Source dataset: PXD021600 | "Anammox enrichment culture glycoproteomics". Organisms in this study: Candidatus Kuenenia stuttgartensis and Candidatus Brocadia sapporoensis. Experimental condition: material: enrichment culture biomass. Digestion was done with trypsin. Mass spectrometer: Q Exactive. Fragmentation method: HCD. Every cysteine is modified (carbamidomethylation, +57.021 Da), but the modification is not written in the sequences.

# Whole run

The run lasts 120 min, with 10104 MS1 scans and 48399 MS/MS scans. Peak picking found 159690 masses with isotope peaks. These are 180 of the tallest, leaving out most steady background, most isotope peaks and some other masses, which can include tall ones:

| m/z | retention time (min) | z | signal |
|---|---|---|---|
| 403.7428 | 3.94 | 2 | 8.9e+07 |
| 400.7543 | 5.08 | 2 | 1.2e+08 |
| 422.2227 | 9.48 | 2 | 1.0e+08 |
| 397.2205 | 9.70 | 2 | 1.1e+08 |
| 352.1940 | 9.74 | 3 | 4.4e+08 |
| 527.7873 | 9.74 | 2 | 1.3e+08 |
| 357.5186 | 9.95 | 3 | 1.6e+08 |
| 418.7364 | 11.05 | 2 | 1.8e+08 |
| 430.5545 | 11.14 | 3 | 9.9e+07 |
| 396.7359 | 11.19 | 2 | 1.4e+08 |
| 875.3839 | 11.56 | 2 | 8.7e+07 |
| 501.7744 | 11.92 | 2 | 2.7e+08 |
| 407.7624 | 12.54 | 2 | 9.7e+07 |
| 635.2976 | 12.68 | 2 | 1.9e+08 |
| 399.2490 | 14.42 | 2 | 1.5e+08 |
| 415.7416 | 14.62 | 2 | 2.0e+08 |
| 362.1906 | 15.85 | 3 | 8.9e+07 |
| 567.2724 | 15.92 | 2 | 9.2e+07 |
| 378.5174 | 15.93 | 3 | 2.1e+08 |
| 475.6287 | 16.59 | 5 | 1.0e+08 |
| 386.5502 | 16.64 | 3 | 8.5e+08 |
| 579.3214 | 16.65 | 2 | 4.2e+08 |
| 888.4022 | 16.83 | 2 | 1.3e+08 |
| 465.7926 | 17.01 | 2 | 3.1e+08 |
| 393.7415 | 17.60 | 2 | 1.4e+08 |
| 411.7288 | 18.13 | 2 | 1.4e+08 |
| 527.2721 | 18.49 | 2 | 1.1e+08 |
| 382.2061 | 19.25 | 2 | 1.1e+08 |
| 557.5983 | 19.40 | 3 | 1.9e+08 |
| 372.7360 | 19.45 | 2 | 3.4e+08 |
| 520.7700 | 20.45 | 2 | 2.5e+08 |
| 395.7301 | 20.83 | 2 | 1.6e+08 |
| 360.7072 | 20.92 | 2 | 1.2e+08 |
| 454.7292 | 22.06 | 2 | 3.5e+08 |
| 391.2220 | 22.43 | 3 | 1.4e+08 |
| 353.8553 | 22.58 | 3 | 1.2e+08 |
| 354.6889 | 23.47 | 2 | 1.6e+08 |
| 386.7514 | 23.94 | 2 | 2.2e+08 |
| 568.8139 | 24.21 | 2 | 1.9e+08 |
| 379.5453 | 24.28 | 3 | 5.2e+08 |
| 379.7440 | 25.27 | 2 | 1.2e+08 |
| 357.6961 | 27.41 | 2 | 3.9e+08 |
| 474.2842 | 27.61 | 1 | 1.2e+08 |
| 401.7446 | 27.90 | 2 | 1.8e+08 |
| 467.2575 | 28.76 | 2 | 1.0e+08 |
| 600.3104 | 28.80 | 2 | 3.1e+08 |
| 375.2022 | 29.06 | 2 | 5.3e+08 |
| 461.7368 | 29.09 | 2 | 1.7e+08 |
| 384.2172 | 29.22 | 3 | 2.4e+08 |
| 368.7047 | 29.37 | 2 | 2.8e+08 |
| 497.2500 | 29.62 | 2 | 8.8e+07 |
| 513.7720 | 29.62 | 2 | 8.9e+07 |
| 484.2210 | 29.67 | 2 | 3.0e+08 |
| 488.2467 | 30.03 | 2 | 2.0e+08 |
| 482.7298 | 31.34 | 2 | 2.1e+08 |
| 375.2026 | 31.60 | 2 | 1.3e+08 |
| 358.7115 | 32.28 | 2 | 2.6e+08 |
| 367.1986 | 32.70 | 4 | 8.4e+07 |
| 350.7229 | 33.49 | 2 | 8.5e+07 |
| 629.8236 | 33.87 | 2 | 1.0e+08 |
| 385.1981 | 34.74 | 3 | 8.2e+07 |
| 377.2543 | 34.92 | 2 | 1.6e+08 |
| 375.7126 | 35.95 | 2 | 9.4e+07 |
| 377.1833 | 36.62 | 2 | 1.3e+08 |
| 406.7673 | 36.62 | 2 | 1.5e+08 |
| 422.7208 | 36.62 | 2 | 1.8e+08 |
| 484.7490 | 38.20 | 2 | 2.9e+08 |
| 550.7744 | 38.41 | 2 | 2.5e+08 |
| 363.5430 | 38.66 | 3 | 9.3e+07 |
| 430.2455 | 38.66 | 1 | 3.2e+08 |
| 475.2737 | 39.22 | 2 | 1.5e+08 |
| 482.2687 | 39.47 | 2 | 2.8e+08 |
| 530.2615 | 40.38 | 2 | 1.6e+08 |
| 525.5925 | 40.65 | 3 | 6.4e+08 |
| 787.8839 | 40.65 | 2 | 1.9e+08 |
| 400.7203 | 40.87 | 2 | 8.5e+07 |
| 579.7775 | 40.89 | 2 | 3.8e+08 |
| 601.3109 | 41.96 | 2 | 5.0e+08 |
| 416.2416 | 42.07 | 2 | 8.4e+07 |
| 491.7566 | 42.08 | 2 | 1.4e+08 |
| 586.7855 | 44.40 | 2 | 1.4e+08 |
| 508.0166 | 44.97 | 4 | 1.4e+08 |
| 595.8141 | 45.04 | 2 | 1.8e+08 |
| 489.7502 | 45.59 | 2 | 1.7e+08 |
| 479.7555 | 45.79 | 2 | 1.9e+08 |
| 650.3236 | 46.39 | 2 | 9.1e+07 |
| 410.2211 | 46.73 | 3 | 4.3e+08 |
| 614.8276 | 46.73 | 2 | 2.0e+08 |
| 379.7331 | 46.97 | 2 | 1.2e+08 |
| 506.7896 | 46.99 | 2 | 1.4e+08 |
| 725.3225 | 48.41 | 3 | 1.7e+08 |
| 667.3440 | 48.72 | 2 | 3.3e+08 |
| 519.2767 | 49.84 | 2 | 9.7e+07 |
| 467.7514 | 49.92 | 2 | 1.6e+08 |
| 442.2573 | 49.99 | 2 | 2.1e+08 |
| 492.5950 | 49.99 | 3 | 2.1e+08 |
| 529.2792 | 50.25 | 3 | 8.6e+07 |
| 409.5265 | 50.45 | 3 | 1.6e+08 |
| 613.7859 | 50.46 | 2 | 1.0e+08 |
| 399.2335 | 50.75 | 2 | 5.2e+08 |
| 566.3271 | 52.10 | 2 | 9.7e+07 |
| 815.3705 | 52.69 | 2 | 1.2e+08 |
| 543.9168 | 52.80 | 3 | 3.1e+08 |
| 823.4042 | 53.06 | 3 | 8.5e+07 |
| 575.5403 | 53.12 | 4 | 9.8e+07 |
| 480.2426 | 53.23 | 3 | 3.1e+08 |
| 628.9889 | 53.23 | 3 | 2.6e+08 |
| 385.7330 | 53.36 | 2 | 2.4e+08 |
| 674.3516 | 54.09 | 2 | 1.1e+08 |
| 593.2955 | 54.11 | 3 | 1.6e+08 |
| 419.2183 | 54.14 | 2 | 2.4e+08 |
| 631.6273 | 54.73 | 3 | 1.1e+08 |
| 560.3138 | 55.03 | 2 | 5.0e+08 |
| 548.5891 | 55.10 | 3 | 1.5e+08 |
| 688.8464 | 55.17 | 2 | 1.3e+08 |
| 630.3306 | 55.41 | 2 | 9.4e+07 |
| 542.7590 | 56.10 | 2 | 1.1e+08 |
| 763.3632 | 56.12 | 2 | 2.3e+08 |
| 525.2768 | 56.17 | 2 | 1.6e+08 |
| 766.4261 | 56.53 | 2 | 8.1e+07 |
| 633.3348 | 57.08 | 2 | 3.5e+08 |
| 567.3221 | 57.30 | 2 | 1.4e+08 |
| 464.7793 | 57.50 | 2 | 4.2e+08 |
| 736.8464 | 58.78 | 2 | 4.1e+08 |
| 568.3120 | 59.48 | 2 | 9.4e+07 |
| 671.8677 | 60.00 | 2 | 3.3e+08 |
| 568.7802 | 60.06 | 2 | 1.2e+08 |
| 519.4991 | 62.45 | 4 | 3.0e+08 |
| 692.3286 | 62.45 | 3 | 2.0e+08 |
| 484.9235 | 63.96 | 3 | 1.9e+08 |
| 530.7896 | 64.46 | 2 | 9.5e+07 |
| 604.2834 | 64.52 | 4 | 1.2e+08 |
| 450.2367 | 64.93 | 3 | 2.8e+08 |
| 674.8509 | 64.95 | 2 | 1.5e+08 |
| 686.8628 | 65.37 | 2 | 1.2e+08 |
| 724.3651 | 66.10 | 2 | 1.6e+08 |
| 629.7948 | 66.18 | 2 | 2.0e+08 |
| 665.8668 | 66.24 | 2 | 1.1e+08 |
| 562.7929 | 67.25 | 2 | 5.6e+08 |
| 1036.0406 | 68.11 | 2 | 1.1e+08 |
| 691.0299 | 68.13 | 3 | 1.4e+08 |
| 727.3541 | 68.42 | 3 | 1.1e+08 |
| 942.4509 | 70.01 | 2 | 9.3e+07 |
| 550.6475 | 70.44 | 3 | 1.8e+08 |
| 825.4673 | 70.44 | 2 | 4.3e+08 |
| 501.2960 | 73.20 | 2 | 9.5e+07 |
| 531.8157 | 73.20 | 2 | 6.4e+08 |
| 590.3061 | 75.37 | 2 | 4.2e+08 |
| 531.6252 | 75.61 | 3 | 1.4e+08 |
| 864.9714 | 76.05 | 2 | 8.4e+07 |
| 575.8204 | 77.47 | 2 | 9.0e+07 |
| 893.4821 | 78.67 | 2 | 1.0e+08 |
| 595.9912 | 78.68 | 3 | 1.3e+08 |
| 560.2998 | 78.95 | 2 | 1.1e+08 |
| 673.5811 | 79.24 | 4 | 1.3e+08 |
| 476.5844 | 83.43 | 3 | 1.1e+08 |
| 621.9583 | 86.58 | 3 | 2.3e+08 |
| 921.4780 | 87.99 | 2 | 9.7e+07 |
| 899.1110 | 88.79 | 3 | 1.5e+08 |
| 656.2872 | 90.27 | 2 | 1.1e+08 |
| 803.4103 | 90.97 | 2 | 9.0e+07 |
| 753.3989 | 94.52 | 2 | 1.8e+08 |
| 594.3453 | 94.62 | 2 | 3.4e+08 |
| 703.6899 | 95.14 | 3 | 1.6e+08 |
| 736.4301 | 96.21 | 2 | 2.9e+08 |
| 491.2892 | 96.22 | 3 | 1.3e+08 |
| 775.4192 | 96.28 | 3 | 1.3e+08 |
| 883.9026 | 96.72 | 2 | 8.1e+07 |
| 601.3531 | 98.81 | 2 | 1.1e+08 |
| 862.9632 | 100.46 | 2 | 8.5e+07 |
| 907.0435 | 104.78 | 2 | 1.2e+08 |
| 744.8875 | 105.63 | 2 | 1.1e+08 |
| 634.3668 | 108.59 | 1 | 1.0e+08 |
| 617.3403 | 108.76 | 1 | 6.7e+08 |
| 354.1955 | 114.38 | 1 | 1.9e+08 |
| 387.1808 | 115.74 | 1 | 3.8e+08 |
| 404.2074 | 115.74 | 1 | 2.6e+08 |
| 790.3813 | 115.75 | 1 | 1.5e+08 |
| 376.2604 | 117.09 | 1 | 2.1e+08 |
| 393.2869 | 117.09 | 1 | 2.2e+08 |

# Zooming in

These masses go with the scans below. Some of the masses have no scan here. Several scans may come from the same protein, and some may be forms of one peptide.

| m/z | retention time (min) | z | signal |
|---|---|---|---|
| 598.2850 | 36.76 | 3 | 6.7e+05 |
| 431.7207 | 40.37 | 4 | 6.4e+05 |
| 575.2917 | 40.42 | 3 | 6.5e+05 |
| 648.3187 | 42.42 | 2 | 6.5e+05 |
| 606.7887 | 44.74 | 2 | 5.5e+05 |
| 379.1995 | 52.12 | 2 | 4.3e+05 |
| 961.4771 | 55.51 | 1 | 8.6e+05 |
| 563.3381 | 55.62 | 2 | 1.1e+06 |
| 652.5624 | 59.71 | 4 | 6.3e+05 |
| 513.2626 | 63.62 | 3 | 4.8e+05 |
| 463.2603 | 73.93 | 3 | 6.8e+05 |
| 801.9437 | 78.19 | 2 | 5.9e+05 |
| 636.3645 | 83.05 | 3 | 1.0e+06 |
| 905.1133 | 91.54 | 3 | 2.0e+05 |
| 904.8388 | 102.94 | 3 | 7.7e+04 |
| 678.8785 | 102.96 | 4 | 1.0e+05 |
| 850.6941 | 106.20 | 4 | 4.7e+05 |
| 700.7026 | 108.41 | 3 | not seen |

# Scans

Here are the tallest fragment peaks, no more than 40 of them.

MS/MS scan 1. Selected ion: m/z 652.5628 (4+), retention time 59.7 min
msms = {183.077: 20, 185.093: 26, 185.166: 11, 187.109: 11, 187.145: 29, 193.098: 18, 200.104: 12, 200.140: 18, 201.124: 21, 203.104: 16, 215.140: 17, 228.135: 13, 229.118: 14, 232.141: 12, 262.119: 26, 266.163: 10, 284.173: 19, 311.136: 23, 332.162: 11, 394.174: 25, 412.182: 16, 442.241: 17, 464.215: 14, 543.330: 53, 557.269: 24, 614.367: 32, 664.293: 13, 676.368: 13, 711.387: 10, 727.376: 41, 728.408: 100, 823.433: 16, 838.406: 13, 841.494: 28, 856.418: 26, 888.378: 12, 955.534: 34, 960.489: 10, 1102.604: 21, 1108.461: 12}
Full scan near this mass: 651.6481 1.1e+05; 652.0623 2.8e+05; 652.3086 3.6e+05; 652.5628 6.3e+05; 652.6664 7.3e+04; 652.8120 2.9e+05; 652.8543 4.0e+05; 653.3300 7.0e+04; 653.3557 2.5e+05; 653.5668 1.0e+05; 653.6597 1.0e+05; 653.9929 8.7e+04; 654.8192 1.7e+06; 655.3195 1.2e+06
Identified fragments:
  284.17 y2
  442.24 y4
  557.27 y5
  727.38 y7
  856.42 y8
  266.16 y2-H2O
  838.41 y8-H2O
  183.08 b2-H2O
  311.14 b3-H2O
  412.18 b4-H2O
Putative peptide: EAQTLGYAEKDPTMDVEGIDSAHK via the M+2 peak [60%]; alternatively something else [40%]
From: Homoserine dehydrogenase (hom, Q1Q4Z4, Kuenenia stuttgartiensis), if the peptide is right

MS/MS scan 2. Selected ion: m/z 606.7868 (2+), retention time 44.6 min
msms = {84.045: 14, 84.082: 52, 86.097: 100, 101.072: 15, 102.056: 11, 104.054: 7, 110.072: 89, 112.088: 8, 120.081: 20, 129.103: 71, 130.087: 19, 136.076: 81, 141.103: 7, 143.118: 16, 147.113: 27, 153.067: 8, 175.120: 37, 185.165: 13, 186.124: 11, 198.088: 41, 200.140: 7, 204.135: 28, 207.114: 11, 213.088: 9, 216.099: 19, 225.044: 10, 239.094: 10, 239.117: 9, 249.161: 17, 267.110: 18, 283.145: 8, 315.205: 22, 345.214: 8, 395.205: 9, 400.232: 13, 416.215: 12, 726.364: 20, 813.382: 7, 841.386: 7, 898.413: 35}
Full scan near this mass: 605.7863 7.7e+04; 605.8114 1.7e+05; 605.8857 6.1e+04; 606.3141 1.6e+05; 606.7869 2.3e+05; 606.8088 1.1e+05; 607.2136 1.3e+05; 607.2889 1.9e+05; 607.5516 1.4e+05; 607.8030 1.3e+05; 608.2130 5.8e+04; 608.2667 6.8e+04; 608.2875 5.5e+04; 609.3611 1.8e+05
Identified fragments:
  175.12 y1
  395.21 y3
  726.36 y6
  841.39 y7
  898.41 y8
  216.10 b3
  198.09 b3-H2O
  86.10 imm(L/I)
  104.05 imm(M)
  112.09 imm(R-NH3)
  136.08 imm(Y)
Putative peptide: GSAVGDSMIYGR [90%]
From: Homoserine dehydrogenase (hom, Q1Q4Z4, Kuenenia stuttgartiensis)

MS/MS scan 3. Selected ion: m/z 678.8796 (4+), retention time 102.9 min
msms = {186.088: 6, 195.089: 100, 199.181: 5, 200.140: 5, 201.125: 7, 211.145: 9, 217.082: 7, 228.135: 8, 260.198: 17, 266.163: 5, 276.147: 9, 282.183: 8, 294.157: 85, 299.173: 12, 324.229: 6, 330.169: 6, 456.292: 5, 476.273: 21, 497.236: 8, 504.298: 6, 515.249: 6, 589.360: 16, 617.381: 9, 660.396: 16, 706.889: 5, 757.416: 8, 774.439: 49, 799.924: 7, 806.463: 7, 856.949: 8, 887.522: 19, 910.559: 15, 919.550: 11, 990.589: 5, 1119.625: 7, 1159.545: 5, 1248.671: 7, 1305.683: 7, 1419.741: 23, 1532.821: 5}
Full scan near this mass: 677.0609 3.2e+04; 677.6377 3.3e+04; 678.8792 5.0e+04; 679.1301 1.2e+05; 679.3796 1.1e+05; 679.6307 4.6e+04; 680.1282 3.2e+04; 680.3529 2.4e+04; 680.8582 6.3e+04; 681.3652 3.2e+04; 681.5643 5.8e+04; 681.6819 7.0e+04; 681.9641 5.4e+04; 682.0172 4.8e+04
Identified fragments:
  260.20 y2
  476.27 y4
  589.36 y5
  660.40 y6
  774.44 y7
  887.52 y8
  195.09 b2
  294.16 b3
  504.30 b5
  617.38 b6
  706.89 b13^2+
  799.92 b15^2+
  856.95 b16^2+
  757.42 y7-NH3
  276.15 b3-H2O
  266.16 a3
  186.09 internal NA
  200.14 internal NL-CO
  201.13 internal LS
  211.15 internal PL
  217.08 internal SE
  228.14 internal NL
  299.17 internal LNA
  324.23 internal PLI
  330.17 internal LSE
Putative peptide: GHVPLILMTHIAEEGNLLNALSEIK [99%]
From: Homoserine dehydrogenase (hom, Q1Q4Z4, Kuenenia stuttgartiensis)

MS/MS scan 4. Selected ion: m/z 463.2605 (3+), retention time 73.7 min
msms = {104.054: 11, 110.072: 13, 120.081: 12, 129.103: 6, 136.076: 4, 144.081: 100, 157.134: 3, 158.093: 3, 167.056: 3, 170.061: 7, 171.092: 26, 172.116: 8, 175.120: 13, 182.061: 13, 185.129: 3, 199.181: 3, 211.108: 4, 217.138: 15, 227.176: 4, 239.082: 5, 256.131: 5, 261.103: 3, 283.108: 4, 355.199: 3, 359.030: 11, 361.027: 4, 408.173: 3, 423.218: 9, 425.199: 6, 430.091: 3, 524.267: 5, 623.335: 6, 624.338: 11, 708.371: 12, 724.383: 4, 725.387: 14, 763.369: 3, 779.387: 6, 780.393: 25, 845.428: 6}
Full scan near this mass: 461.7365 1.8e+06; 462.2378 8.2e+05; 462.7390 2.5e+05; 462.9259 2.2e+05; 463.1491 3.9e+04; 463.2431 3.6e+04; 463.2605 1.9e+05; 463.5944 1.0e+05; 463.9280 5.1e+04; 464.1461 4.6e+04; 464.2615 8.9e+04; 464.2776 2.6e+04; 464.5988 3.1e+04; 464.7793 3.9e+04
Identified fragments:
  175.12 y1
  708.37 y6
  845.43 y7
  423.22 y7^2+
  158.09 y1-NH3
  217.14 a2
  104.05 imm(M)
  110.07 imm(H)
  120.08 imm(F)
Putative peptide: MLLALHGSELFR via the M+1 peak [65%]; alternatively something else [35%]
From: Homoserine dehydrogenase (hom, Q1Q4Z4, Kuenenia stuttgartiensis), if the peptide is right

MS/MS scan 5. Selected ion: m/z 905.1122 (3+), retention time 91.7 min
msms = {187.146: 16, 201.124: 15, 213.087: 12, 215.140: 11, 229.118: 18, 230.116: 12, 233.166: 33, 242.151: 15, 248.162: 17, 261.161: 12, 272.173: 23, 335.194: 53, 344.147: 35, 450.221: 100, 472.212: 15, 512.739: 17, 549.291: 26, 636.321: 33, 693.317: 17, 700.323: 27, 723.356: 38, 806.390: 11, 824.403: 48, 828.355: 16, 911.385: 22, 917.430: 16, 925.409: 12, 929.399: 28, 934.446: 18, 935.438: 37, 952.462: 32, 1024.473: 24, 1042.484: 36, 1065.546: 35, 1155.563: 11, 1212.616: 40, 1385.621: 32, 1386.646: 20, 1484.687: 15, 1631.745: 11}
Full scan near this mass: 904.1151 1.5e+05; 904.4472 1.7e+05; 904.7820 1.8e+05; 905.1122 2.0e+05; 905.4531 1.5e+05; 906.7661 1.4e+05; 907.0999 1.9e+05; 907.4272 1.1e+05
Identified fragments: no ion series assigned
Putative peptide: not identified

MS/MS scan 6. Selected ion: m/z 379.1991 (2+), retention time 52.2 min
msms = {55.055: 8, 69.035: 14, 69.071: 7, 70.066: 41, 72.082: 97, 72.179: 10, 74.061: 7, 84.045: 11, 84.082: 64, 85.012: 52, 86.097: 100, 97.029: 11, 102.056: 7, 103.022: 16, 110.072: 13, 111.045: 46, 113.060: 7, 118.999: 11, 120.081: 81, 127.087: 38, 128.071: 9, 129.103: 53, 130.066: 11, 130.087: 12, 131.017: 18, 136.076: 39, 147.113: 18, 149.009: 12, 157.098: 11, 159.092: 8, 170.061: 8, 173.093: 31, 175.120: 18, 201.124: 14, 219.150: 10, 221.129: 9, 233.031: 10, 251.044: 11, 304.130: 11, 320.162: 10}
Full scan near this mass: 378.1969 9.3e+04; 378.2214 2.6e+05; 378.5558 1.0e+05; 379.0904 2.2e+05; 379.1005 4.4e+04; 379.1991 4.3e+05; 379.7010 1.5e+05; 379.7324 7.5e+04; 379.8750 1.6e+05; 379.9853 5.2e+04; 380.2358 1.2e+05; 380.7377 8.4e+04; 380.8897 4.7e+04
Identified fragments: no ion series assigned
Putative peptide: not identified

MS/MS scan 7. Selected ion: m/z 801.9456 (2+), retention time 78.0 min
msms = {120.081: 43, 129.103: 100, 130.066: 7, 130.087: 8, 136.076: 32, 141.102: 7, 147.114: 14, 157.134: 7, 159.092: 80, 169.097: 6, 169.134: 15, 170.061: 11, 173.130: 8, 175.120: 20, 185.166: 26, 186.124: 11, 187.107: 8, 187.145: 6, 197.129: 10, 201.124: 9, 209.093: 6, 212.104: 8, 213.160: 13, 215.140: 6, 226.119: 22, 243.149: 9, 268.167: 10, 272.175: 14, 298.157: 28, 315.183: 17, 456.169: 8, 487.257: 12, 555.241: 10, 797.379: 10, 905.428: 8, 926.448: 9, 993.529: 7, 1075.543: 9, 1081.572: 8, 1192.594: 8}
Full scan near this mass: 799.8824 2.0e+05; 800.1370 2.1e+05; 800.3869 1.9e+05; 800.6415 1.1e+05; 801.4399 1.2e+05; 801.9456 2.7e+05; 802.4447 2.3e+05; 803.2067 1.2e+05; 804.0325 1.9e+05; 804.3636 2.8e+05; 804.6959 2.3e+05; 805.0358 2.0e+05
Identified fragments: no ion series assigned
Putative peptide: unidentified

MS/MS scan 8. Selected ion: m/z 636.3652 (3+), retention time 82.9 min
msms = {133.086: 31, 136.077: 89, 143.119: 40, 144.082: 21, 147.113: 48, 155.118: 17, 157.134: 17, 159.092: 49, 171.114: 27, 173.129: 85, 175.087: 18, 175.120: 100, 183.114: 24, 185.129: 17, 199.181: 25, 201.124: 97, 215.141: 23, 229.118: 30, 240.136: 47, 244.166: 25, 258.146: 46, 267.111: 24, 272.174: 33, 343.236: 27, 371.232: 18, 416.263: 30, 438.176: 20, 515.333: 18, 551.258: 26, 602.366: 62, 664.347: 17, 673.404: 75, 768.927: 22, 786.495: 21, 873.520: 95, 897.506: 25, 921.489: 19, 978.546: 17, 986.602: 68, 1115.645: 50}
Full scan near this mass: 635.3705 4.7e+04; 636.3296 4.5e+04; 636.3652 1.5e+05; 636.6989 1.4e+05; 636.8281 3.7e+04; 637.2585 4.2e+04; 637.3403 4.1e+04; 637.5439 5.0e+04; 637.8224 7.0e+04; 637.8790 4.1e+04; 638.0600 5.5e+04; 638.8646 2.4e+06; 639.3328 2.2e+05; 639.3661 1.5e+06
Identified fragments:
  175.12 y1
  416.26 y3
  515.33 y4
  602.37 y5
  673.40 y6
  786.50 y7
  873.52 y8
  986.60 y9
  1115.65 y10
  768.93 y14^2+
  897.51 y17^2+
  201.12 b2
  258.15 b3
  371.23 b4
  921.49 b9
  183.11 b2-H2O
  240.14 b3-H2O
  173.13 a2
  343.24 a4
  143.12 internal GI-CO
  157.13 internal IA-CO
  171.11 internal GI
  185.13 internal IA
  267.11 internal HE
  438.18 internal GNHE
Putative peptide: ISGILGNHEISIASVIQR [99%]
From: Homoserine dehydrogenase (hom, Q1Q4Z4, Kuenenia stuttgartiensis)

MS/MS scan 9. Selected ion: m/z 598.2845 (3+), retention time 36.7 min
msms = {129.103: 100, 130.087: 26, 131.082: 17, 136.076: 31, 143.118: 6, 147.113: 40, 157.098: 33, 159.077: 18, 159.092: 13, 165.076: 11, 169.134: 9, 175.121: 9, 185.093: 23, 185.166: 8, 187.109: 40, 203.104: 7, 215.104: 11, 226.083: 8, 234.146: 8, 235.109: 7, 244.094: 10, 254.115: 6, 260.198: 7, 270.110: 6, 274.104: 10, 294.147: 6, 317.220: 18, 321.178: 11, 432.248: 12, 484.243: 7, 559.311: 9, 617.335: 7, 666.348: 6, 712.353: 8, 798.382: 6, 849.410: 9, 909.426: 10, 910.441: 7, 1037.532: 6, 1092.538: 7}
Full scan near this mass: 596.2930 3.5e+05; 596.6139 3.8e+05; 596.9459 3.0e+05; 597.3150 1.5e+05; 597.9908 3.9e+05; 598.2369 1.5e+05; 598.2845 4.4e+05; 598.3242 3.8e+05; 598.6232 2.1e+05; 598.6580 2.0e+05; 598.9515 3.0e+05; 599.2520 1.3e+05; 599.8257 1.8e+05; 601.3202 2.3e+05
Identified fragments:
  147.11 y1
  234.15 y2
  321.18 y3
  484.24 y4
  712.35 y6
  849.41 y7
  1092.54 y10
  185.09 b2
  129.10 y1-H2O
  130.09 y1-NH3
  254.12 b3-H2O
  157.10 a2
  274.10 internal EGS
  136.08 imm(Y)
Putative peptide: SPSAQTEGSVHDLYSSK [99%]
From: Inosine-5'-monophosphate dehydrogenase (guaB, Q1PUU5, Kuenenia stuttgartiensis)

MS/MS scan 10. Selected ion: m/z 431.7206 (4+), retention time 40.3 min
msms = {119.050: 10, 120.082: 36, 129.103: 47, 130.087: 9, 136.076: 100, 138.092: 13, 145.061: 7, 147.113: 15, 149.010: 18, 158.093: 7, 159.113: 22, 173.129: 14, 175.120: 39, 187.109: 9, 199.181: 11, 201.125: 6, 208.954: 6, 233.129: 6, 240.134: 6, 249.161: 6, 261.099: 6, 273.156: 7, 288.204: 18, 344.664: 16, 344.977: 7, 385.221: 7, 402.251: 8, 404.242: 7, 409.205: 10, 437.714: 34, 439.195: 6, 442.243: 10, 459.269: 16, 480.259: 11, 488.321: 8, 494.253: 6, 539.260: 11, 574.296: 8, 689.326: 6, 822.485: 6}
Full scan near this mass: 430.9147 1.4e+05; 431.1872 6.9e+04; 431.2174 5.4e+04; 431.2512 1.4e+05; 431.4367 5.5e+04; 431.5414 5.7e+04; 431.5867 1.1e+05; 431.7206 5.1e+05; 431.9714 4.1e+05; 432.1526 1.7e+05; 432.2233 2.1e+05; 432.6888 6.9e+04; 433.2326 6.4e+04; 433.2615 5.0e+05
Identified fragments:
  175.12 y1
  288.20 y2
  402.25 y3
  459.27 y4
  574.30 y5
  187.11 b2
  439.20 b4
  409.21 b7^2+
  437.71 b8^2+
  494.25 b9^2+
  158.09 y1-NH3
  385.22 y3-NH3
  442.24 y4-NH3
  159.11 a2
  136.08 imm(Y)
Putative peptide: SVHDLHQGLYDGNLR [99%]
From: Inosine-5'-monophosphate dehydrogenase (guaB, Q1PUU5, Kuenenia stuttgartiensis)

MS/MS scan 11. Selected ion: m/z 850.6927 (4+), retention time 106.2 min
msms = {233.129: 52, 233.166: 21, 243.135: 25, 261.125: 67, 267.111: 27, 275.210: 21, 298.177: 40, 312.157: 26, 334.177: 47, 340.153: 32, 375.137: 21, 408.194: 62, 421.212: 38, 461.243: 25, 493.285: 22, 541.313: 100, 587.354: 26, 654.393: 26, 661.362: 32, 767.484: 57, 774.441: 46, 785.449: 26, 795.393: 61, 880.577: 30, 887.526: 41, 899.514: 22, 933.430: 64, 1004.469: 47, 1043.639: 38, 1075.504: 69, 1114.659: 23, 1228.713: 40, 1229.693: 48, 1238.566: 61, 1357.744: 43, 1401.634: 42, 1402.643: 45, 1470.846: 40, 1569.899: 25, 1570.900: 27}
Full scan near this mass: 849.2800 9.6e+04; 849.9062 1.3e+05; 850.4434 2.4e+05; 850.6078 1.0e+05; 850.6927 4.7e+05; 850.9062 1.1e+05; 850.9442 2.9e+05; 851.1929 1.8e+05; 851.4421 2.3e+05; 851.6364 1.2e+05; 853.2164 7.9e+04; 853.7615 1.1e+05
Identified fragments:
  275.21 y2
  541.31 y4
  654.39 y5
  767.48 y6
  880.58 y7
  1043.64 y8
  1114.66 y9
  1228.71 y10
  1357.74 y11
  1470.85 y12
  1569.90 y13
  785.45 y13^2+
  899.51 y15^2+
  334.18 b3
  421.21 b4
  298.18 internal LSP
  375.14 internal NME
  408.19 internal PYF
  461.24 internal YLSP
  1570.90 y13 13C
Putative peptide: GYLSPYFITDAQNMEVVLENAYILIHEKK via the M+1 peak [90%]

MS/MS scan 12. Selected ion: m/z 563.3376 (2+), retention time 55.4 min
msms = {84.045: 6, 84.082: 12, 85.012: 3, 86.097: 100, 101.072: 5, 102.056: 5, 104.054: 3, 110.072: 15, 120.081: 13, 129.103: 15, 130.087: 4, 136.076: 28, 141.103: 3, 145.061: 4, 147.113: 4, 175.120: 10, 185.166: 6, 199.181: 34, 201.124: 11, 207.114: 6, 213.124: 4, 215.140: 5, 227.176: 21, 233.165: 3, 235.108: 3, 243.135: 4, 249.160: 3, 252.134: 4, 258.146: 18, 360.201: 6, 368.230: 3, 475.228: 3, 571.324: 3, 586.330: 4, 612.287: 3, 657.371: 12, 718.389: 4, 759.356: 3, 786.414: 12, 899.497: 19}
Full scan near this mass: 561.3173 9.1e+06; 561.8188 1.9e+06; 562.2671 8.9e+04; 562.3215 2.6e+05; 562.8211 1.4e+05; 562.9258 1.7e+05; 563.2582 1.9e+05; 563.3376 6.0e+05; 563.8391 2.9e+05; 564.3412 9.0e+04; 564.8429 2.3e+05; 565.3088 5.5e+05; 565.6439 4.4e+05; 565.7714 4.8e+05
Identified fragments:
  175.12 y1
  586.33 y5
  657.37 y6
  786.41 y7
  899.50 y8
  227.18 b2
  368.23 y3-NH3
  199.18 a2
  215.14 internal LE-CO
  243.14 internal LE
  84.05 imm(E-H2O)
  86.10 imm(L/I)
  102.06 imm(E)
Putative peptide: ILLEANSPLR [99%]
From: Homoserine dehydrogenase (hom, Q1Q4Z4, Kuenenia stuttgartiensis)

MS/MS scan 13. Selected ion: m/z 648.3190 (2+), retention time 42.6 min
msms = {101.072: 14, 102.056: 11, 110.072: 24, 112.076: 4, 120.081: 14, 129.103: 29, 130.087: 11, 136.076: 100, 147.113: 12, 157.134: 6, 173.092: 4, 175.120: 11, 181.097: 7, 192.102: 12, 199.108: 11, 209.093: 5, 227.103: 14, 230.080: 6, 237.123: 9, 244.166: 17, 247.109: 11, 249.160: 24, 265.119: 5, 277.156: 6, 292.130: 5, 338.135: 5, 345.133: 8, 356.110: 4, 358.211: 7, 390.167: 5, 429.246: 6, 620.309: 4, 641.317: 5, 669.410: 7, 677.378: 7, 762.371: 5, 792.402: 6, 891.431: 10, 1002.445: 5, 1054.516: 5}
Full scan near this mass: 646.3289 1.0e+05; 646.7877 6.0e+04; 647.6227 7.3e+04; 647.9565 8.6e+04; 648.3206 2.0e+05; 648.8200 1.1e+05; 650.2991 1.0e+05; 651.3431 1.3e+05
Identified fragments:
  147.11 y1
  244.17 y2
  358.21 y3
  429.25 y4
  762.37 y7
  891.43 y8
  277.16 b2
  129.10 y1-H2O
  130.09 y1-NH3
  1002.45 y9-NH3
  249.16 a2
  292.13 internal YQ
  101.07 imm(Q)
  102.06 imm(E)
  120.08 imm(F)
  136.08 imm(Y)
Putative peptide: IYQEDAFANPK [99%]
From: Thioredoxin reductase (trxB, Q1PXG5, Kuenenia stuttgartiensis)

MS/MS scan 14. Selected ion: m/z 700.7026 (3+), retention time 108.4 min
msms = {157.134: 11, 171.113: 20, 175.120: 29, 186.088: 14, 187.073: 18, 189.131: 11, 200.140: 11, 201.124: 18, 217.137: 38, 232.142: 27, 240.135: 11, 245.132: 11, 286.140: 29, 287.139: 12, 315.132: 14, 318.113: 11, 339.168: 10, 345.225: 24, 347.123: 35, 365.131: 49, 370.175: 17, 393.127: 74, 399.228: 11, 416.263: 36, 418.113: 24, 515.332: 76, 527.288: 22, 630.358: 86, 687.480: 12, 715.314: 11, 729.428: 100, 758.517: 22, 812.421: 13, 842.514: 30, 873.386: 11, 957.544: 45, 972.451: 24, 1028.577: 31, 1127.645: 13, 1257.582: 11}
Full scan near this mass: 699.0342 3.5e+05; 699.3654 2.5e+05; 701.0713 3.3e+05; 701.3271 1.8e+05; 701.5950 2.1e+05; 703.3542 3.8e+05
Identified fragments:
  175.12 y1
  232.14 y2
  345.23 y3
  416.26 y4
  515.33 y5
  630.36 y6
  729.43 y7
  842.51 y8
  957.54 y9
  1028.58 y10
  1127.65 y11
  186.09 b3
  315.13 b4
  715.31 b8
  873.39 b10
  972.45 b11
  1257.58 b14
  287.14 a4
  171.11 internal AV
  187.07 internal GE
  286.14 internal VAD
  318.11 internal GEM
  399.23 internal VADI
  527.29 internal PTASAV
Putative peptide: GAGEMPTASAVVADIVDVALGR via the M+1 peak [99%]
From: Homoserine dehydrogenase (hom, Q1Q4Z4, Kuenenia stuttgartiensis)

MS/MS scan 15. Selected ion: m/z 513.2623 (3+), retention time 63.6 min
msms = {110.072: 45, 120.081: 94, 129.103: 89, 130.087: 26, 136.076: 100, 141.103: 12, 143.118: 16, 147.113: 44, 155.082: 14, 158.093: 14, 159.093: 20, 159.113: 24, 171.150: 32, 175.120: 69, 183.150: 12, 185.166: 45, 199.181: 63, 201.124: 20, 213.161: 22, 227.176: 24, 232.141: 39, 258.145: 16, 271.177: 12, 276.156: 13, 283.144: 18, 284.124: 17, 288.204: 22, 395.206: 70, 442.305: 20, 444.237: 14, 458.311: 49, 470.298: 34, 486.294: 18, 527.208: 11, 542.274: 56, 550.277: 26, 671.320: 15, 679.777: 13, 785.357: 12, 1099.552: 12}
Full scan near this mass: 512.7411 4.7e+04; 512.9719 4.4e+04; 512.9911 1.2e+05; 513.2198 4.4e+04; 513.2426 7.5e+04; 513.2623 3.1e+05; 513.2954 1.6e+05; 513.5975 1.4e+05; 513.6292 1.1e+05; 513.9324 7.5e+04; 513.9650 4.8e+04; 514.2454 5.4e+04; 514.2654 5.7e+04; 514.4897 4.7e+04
Identified fragments:
  175.12 y1
  232.14 y2
  395.21 y3
  542.27 y4
  671.32 y5
  785.36 y6
  470.30 b4
  158.09 y1-NH3
  442.31 a4
  284.12 internal PGE
  527.21 internal PGENE
  120.08 imm(F)
  136.08 imm(Y)
Putative peptide: KLDIPGENEFYGR [99%]
From: Thioredoxin reductase (trxB, Q1PXG5, Kuenenia stuttgartiensis)

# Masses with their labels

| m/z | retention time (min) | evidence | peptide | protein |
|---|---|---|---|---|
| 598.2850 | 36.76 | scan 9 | SPSAQTEGSVHDLYSSK | guaB |
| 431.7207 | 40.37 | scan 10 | SVHDLHQGLYDGNLR | guaB |
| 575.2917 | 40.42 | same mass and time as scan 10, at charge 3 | SVHDLHQGLYDGNLR | guaB |
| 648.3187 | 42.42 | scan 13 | IYQEDAFANPK | trxB |
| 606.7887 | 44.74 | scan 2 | GSAVGDSMIYGR | hom |
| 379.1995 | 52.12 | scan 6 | unknown | - |
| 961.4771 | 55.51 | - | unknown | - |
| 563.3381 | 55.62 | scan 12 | ILLEANSPLR | hom |
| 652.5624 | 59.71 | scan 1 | EAQTLGYAEKDPTMDVEGIDSAHK via the M+2 peak (uncertain) | hom, if the peptide is right |
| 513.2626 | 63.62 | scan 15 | KLDIPGENEFYGR | trxB |
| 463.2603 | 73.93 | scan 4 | MLLALHGSELFR via the M+1 peak (uncertain) | hom, if the peptide is right |
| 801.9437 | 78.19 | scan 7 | unknown | - |
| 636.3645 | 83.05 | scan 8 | ISGILGNHEISIASVIQR | hom |
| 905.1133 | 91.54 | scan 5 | unknown | - |
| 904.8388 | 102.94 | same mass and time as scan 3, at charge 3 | GHVPLILMTHIAEEGNLLNALSEIK | hom |
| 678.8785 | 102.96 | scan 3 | GHVPLILMTHIAEEGNLLNALSEIK | hom |
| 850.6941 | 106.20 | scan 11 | GYLSPYFITDAQNMEVVLENAYILIHEKK via the M+1 peak | - |
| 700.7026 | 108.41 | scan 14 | GAGEMPTASAVVADIVDVALGR via the M+1 peak | hom |

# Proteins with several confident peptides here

- Scans 2, 3, 8, 12 and 14: 5 peptides of Homoserine dehydrogenase (hom, Q1Q4Z4, Kuenenia stuttgartiensis). These scans cover residues 21-30, 289-322, 368-385 and 391-415 of its 431 residues. Scans 1 and 4 may belong here too.
- Scans 9 and 10: 2 peptides of Inosine-5'-monophosphate dehydrogenase (guaB, Q1PUU5, Kuenenia stuttgartiensis). These scans cover residues 465-479 and 484-500 of its 511 residues.
- Scans 13 and 15: 2 peptides of Thioredoxin reductase (trxB, Q1PXG5, Kuenenia stuttgartiensis). These scans cover residues 117-129 and 184-194 of its 314 residues.